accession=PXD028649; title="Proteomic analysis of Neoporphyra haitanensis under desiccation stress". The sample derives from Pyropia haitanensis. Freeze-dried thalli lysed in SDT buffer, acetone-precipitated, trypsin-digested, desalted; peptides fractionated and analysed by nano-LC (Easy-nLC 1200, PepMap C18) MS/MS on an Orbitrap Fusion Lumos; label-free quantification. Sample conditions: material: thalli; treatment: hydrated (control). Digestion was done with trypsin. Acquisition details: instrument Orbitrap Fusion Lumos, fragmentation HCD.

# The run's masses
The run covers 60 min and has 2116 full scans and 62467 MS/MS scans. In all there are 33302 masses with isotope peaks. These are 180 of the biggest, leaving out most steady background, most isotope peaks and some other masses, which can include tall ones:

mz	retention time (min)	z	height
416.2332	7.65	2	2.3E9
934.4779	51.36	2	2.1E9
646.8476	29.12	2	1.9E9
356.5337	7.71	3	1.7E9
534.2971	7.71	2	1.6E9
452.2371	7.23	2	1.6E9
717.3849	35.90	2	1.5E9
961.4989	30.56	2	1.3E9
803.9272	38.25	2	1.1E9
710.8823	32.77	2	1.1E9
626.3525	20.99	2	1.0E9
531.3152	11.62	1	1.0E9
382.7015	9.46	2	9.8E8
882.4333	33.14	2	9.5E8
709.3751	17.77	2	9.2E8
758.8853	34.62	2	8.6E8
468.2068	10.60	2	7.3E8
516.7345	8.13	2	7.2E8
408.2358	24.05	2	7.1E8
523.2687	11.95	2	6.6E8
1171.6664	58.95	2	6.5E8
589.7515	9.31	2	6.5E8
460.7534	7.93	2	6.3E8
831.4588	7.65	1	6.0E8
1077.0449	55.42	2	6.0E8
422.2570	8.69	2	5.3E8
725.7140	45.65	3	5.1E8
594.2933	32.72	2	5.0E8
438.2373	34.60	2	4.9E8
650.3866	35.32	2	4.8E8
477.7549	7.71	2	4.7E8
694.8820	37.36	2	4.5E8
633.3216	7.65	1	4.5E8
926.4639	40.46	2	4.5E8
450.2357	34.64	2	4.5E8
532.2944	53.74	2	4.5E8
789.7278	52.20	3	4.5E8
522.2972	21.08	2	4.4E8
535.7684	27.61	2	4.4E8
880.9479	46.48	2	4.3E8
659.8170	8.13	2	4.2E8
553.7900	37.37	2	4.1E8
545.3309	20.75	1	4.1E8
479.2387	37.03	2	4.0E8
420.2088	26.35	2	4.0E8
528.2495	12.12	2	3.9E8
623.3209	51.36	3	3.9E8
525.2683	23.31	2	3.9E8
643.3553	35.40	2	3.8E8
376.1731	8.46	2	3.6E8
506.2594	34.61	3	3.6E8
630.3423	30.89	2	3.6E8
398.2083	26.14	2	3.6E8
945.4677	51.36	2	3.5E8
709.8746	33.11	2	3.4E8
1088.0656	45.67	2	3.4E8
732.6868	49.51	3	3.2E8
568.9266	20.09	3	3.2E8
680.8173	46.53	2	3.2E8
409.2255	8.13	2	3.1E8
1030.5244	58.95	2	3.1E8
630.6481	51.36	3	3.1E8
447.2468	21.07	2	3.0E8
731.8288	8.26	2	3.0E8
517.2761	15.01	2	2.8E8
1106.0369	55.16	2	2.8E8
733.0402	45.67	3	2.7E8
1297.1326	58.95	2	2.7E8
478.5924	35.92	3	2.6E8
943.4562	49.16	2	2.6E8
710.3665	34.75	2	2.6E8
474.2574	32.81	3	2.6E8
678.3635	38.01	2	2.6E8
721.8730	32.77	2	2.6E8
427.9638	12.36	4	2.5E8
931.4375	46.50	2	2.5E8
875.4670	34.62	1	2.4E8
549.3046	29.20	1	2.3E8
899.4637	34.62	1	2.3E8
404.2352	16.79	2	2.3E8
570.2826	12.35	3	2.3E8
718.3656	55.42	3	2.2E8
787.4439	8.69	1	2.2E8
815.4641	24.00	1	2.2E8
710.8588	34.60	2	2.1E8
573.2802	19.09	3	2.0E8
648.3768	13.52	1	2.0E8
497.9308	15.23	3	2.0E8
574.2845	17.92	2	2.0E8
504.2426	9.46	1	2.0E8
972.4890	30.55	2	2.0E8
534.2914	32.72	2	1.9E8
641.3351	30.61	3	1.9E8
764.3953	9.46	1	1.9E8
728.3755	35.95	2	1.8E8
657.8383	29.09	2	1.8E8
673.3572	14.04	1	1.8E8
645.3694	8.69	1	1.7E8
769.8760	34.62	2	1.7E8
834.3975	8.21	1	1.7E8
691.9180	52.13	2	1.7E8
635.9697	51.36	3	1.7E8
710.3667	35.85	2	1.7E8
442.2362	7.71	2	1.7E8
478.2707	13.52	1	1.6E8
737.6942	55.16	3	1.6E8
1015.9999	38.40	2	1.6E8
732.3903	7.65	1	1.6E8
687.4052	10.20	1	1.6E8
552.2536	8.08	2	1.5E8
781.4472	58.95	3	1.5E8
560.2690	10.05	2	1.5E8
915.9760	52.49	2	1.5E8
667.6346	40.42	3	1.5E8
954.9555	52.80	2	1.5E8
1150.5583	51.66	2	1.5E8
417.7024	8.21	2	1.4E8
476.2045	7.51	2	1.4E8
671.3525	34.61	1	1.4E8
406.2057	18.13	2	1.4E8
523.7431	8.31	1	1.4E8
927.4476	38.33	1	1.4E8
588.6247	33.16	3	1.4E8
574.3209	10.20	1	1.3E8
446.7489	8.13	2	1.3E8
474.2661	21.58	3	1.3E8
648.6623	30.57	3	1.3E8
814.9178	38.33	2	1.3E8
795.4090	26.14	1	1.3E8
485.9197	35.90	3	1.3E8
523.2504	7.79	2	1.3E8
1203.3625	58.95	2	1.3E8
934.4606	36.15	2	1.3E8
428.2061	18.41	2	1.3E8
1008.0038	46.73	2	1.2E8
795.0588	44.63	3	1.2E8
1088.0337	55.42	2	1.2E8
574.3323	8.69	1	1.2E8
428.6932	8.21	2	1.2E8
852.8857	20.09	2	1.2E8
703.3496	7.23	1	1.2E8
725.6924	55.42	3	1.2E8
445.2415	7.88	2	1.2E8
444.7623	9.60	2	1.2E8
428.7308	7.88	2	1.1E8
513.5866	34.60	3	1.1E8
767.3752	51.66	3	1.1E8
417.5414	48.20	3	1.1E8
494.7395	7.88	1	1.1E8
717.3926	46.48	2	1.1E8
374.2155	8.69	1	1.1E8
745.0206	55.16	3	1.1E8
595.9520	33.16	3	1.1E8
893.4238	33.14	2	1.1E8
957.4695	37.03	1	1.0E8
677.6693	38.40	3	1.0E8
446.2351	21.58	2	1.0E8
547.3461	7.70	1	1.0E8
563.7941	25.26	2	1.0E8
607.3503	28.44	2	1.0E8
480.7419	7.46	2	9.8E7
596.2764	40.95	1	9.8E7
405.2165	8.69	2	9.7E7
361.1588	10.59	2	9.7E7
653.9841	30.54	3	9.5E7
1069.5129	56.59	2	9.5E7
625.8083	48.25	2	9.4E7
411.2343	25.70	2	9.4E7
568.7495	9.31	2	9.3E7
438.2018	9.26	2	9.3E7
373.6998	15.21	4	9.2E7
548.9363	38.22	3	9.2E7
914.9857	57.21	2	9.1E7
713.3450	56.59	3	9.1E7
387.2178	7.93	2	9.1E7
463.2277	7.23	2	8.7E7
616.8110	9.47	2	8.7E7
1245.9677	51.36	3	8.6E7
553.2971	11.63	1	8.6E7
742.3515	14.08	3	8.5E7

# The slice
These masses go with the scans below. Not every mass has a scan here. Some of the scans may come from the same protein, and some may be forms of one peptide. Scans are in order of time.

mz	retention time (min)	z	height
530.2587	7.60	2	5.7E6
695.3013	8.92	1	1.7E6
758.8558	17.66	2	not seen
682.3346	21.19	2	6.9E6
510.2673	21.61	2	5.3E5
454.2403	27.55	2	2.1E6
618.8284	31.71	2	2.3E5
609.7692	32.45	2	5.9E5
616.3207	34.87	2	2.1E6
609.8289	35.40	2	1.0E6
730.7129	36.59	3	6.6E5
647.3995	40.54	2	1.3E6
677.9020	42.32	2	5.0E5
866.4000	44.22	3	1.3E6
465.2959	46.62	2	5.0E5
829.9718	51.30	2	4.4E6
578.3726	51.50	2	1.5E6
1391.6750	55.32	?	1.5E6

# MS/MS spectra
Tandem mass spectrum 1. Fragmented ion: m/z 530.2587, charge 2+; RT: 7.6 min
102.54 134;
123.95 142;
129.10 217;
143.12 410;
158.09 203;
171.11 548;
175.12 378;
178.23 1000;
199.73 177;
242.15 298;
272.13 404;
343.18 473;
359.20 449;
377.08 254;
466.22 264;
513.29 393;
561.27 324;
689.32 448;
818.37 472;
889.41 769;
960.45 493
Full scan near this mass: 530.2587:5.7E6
Matches: unassigned

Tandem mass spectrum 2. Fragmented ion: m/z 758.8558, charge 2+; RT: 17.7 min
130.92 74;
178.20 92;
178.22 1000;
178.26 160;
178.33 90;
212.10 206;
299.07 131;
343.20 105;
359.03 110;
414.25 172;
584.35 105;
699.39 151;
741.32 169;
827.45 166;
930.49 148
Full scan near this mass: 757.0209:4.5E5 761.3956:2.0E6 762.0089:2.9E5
Matches:
* EDPNAYQDAVAPAR, probability 90%
From: Uncharacterized protein (I4F81_010324, A0ACC3CC69, Pyropia yezoensis)
Interpreted peaks:
414.25	y4
827.45	y8
699.39	y7
584.35	y6
343.20	y3

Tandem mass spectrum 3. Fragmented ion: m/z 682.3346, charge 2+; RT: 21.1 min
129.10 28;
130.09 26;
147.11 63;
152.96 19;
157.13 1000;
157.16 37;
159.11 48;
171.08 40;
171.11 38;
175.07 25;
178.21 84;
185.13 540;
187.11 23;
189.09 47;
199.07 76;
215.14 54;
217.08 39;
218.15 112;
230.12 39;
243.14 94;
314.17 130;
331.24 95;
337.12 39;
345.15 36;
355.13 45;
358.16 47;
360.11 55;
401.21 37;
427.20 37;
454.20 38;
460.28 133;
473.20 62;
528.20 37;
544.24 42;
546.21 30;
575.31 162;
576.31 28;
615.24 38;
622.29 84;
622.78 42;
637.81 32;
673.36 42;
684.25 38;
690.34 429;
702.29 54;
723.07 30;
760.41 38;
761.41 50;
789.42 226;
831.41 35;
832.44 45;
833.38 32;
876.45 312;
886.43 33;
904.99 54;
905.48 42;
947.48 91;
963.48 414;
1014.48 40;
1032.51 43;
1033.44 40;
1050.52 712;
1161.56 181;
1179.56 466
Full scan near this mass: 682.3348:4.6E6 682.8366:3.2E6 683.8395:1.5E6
Matches: unassigned

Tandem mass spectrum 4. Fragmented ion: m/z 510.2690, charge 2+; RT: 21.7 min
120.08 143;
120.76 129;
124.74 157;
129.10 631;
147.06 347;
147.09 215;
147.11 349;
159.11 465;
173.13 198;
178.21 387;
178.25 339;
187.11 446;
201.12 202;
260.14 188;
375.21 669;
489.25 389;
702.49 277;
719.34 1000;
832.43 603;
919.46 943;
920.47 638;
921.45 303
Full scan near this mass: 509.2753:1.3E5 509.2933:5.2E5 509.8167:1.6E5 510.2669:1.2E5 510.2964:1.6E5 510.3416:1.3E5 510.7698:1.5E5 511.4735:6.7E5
Matches:
* VSLTENPMK selected as M+1, probability 99%
From: Uncharacterized protein (I4F81_003662, A0ACC3BU27, Pyropia yezoensis)
Interpreted peaks:
719.34	y6
919.46	y8
375.21	y3
129.10	y1-H2O
832.43	y7
159.11	a2
187.11	b2
489.25	y4
147.11	y1
201.12	int. SL
173.13	int. SL-CO
260.14	y2-H2O

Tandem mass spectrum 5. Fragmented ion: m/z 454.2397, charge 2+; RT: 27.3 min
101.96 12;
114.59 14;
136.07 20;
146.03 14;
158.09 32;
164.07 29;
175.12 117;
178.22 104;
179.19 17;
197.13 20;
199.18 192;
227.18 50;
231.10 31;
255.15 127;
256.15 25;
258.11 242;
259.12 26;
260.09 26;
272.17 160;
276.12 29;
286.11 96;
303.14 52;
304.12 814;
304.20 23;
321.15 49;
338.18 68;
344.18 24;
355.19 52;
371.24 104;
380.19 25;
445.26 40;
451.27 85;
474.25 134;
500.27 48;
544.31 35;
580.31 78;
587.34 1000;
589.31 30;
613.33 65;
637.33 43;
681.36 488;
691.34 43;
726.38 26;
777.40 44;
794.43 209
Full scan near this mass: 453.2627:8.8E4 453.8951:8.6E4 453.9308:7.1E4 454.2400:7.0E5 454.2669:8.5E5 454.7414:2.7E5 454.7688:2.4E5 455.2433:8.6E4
Matches: no peptide assigned

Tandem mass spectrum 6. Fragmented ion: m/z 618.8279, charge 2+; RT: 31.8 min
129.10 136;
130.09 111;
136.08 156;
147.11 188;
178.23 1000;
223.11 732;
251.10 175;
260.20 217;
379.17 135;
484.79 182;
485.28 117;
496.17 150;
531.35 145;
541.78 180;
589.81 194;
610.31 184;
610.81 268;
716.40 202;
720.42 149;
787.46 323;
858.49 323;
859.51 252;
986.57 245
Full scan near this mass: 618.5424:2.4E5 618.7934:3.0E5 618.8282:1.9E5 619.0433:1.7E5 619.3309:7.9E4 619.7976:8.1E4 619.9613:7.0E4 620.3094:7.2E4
Matches:
* SYQAAVVEELK, probability 99%
From: Uncharacterized protein (I4F81_009833, A0ACC3CBG8, Pyropia yezoensis)
Interpreted peaks:
223.11	a2
858.49	y8
787.46	y7
610.81	precursor-NH3++ isotope
986.57	y9
260.20	y2
147.11	y1
610.31	precursor-NH3++
251.10	b2
136.08	immonium Y
129.10	y1-H2O
379.17	b3
130.09	y1-NH3

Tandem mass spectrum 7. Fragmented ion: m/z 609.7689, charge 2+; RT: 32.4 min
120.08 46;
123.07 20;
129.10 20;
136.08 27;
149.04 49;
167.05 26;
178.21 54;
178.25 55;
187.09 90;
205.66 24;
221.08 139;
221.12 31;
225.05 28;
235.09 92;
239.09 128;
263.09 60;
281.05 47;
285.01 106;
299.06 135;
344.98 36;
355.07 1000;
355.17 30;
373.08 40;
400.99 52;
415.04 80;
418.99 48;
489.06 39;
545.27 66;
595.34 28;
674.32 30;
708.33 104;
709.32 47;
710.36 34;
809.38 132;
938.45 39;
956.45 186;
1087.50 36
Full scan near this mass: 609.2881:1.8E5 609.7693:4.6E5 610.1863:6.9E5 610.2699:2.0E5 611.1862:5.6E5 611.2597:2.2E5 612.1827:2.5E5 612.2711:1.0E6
Matches:
* MMFTYGDTPR, probability 99%
From: Uncharacterized protein (I4F81_003662, A0ACC3BU27, Pyropia yezoensis)
Interpreted peaks:
956.45	y8
809.38	y7
708.33	y6
235.09	a2
545.27	y5
263.09	b2
120.08	immonium F
938.45	y8-H2O
1087.50	y9
136.08	immonium Y

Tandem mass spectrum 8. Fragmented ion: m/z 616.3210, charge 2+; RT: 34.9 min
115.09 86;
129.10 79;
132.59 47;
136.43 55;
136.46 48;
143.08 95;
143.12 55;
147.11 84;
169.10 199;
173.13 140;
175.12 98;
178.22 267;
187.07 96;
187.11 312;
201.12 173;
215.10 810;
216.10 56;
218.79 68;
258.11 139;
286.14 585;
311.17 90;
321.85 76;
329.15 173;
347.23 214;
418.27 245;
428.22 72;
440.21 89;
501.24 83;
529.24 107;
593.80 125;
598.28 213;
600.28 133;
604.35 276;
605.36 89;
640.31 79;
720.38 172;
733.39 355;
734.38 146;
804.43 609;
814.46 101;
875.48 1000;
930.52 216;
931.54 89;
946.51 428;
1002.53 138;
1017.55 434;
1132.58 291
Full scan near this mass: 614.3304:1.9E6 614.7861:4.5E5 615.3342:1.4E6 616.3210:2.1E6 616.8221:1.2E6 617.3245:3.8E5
Matches:
* VDAAAAEWASLK, probability 99%
From: Uncharacterized protein (I4F81_000615, A0ACC3BJ86, Pyropia yezoensis)
Interpreted peaks:
875.48	y8
215.10	b2
804.43	y7
286.14	b3
1017.55	y10
946.51	y9
733.39	y6
187.11	a2
1132.58	y11
604.35	y5
418.27	y4
347.23	y3
201.12	int. SL
329.15	int. DAAA
173.13	int. SL-CO
187.07	int. DA
143.08	int. AA
115.09	int. AA-CO
147.11	y1
129.10	y1-H2O
428.22	b5

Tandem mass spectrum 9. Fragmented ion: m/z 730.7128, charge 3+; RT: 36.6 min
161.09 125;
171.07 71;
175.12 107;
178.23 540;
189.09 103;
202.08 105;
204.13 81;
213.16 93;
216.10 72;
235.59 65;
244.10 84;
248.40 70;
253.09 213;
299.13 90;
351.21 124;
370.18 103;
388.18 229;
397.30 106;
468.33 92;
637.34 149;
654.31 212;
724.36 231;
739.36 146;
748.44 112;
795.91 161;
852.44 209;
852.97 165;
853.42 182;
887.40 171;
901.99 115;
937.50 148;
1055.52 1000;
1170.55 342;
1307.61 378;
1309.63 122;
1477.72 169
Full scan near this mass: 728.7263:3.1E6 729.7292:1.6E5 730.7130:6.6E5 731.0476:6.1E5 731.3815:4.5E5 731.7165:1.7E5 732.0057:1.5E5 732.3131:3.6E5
Matches:
* TSQAVIIAVHDPAYSGGATFGK, probability 99%
From: Uncharacterized protein (I4F81_010283, A0ACC3CD80, Pyropia yezoensis)
Interpreted peaks:
1055.52	y11
1307.61	y13
1170.55	y12
724.36	y8
388.18	b4
253.09	int. HD
654.31	y13++
852.44	y17++
1477.72	y15
795.91	y16++
637.34	y7
937.50	y19++
739.36	y15++
161.09	a2
351.21	y3
901.99	y18++
202.08	int. SGG
370.18	b4-H2O
189.09	b2
213.16	int. VI
299.13	b3-H2O
204.13	y2
216.10	int. SQ
171.07	b2-H2O

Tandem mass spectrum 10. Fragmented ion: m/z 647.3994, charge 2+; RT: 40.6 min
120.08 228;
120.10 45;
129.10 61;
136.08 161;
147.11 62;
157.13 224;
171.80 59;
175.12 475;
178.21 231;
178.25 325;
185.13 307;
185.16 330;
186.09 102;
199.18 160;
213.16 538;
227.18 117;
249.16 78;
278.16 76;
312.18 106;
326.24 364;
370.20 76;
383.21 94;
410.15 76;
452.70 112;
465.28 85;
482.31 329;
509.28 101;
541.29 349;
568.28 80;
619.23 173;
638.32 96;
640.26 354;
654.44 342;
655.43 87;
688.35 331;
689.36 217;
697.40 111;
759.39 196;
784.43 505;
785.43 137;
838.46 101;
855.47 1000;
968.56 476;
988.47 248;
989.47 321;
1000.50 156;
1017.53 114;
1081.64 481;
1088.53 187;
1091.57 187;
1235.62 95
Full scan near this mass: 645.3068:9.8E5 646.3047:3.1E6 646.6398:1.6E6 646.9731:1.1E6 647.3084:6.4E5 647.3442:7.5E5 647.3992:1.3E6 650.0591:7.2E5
Matches:
* LVLIASNTPPLR, probability 99%
From: Uncharacterized protein (I4F81_012723, A0ACC3CK20, Pyropia yezoensis)
Interpreted peaks:
855.47	y8
213.16	b2
784.43	y7
1081.64	y10
968.56	y9
175.12	y1
326.24	b3
185.16	a2
482.31	y4
185.13	int. IA
157.13	int. IA-CO
199.18	int. LI-CO
227.18	int. LI
697.40	y6
465.28	y4-NH3

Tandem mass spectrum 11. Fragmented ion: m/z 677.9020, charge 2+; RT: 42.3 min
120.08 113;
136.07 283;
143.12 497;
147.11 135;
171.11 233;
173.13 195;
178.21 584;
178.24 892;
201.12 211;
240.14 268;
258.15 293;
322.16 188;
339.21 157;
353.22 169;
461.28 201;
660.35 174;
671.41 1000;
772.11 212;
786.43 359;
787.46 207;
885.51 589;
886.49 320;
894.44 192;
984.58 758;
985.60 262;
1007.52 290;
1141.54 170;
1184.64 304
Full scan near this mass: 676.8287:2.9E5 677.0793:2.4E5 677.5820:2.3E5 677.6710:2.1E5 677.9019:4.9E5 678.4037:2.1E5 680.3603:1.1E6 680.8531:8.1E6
Matches:
* AVSIVVDPIQSVK, probability 99%
From: Uncharacterized protein (I4F81_009833, A0ACC3CBG8, Pyropia yezoensis)
Interpreted peaks:
671.41	y6
984.58	y9
885.51	y8
143.12	a2
786.43	y7
258.15	b3
240.14	b3-H2O
171.11	b2
201.12	int. SI
461.28	y4
173.13	int. SI-CO
353.22	b4-H2O
339.21	int. PIQ
147.11	y1

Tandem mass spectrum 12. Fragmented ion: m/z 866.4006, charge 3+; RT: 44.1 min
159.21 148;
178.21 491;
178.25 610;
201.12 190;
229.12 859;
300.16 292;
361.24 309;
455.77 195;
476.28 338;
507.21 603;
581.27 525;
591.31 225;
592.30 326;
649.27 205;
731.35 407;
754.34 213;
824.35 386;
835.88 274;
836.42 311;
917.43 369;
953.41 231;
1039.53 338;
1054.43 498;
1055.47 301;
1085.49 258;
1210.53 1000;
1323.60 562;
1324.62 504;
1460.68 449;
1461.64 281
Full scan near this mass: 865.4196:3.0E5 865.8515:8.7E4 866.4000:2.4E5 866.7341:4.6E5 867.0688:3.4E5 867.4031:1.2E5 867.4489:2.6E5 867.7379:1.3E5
Matches:
* LDAEGYDYPIHLGVTEAGDGEYGR, probability 90%
From: Uncharacterized protein (I4F81_003662, A0ACC3BU27, Pyropia yezoensis)
Interpreted peaks:
1210.53	y12
229.12	b2
1323.60	y13
581.27	y5
1054.43	y10
1460.68	y14
824.35	y8
917.43	y17++
300.16	b3
953.41	y9
649.27	b6
201.12	a2

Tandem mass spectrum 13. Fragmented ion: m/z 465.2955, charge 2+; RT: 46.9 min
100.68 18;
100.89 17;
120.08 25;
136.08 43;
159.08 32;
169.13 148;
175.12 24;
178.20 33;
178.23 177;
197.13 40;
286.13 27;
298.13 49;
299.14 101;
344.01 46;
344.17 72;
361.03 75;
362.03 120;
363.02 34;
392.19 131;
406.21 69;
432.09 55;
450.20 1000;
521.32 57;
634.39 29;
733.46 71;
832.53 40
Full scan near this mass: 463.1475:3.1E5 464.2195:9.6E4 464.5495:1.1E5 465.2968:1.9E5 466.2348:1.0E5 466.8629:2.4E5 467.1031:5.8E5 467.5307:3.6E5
Matches:
* PVVLFNLK, probability 90%
From: Uncharacterized protein (I4F81_007277, A0ACC3C4E6, Pyropia yezoensis)
Interpreted peaks:
169.13	a2
733.46	y6
197.13	b2
832.53	y7
634.39	y5
120.08	immonium F

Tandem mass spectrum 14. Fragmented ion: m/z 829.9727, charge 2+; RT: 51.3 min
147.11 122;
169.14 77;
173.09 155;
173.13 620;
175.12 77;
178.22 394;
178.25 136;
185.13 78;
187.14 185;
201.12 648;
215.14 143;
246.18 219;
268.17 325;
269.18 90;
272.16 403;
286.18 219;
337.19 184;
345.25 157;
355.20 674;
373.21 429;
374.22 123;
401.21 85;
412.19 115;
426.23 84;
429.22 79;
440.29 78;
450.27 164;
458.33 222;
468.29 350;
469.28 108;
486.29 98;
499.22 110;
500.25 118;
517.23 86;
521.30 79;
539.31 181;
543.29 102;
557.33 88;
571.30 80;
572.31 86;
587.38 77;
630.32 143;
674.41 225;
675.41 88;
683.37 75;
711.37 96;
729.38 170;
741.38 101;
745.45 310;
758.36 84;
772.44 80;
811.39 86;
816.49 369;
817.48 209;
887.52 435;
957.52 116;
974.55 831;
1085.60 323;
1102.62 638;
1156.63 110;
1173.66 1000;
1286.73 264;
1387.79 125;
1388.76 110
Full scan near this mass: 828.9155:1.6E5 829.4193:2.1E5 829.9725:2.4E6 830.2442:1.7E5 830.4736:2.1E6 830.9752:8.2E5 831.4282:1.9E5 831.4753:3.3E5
Matches:
* SLATLAQSAAASELVVK, probability 99%
From: Uncharacterized protein (I4F81_000615, A0ACC3BJ86, Pyropia yezoensis)
Interpreted peaks:
1173.66	y12
974.55	y10
355.20	b4-H2O
201.12	b2
1102.62	y11
173.13	a2
887.52	y9
373.21	b4
272.16	b3
816.49	y8
468.29	b5-H2O
268.17	int. LAT-H2O
1085.60	y11-NH3
745.45	y7
1286.73	y13
674.41	y6
458.33	y4
246.18	y2
286.18	int. LAT
187.14	int. TL-CO
539.31	b6-H2O
345.25	y3
173.09	int. AT
215.14	int. TL
1387.79	y14
147.11	y1
957.52	y10-NH3
1156.63	y12-NH3
543.29	y11-NH3++
486.29	b5
557.33	b6
772.44	b8
587.38	y5

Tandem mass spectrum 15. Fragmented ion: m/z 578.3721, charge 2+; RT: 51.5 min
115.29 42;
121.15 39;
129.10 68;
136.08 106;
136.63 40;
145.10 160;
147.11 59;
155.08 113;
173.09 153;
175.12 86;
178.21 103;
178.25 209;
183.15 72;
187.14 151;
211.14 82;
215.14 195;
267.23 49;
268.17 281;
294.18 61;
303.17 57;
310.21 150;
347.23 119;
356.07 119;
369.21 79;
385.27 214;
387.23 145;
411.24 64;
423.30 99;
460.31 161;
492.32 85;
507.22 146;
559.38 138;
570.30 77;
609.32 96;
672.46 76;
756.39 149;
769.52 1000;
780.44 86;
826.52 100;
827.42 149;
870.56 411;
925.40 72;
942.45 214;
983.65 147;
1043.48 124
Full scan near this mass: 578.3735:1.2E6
Matches:
* ATLTPLVLSLK, probability 99%
From: Uncharacterized protein (I4F81_003662, A0ACC3BU27, Pyropia yezoensis)
Interpreted peaks:
769.52	y7
870.56	y8
268.17	b3-H2O
385.27	y7++
215.14	int. TL
460.31	y4
145.10	a2
173.09	b2
187.14	int. TL-CO
310.21	int. PLV
983.65	y9
387.23	b4
559.38	y5
347.23	y3
155.08	b2-H2O
423.30	int. PLVL
211.14	int. PL
369.21	b4-H2O
672.46	y6
183.15	int. PL-CO
129.10	y1-H2O
147.11	y1

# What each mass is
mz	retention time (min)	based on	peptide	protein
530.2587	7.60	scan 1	not assigned	-
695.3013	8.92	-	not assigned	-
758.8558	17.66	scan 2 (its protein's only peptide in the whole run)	EDPNAYQDAVAPAR	Uncharacterized protein (A0ACC3CC69) (rests on one peptide)
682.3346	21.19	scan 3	not assigned	-
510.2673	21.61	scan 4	VSLTENPMK selected as M+1	Uncharacterized protein (A0ACC3BU27)
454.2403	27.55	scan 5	not assigned	-
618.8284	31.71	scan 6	SYQAAVVEELK	Uncharacterized protein (A0ACC3CBG8)
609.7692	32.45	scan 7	MMFTYGDTPR	Uncharacterized protein (A0ACC3BU27)
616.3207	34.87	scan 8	VDAAAAEWASLK	Uncharacterized protein (A0ACC3BJ86)
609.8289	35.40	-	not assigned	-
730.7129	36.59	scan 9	TSQAVIIAVHDPAYSGGATFGK	Uncharacterized protein (A0ACC3CD80)
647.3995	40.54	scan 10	LVLIASNTPPLR	Uncharacterized protein (A0ACC3CK20)
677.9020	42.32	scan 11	AVSIVVDPIQSVK	Uncharacterized protein (A0ACC3CBG8)
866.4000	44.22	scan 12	LDAEGYDYPIHLGVTEAGDGEYGR	Uncharacterized protein (A0ACC3BU27)
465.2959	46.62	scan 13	PVVLFNLK	Uncharacterized protein (A0ACC3C4E6)
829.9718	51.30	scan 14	SLATLAQSAAASELVVK	Uncharacterized protein (A0ACC3BJ86)
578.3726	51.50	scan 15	ATLTPLVLSLK	Uncharacterized protein (A0ACC3BU27)
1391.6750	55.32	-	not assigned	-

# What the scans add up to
- Scans 4, 7, 12 and 15: 4 peptides of Uncharacterized protein (I4F81_003662, A0ACC3BU27, Pyropia yezoensis). These scans cover residues 223-233, 252-261, 305-328 and 349-357 of its 484 residues.
- Scans 6 and 11: 2 peptides of Uncharacterized protein (I4F81_009833, A0ACC3CBG8, Pyropia yezoensis). These scans cover residues 136-148 and 250-260 of its 308 residues.
- Scans 8 and 14: 2 peptides of Uncharacterized protein (I4F81_000615, A0ACC3BJ86, Pyropia yezoensis). These scans cover residues 7-23 and 52-63 of its 113 residues.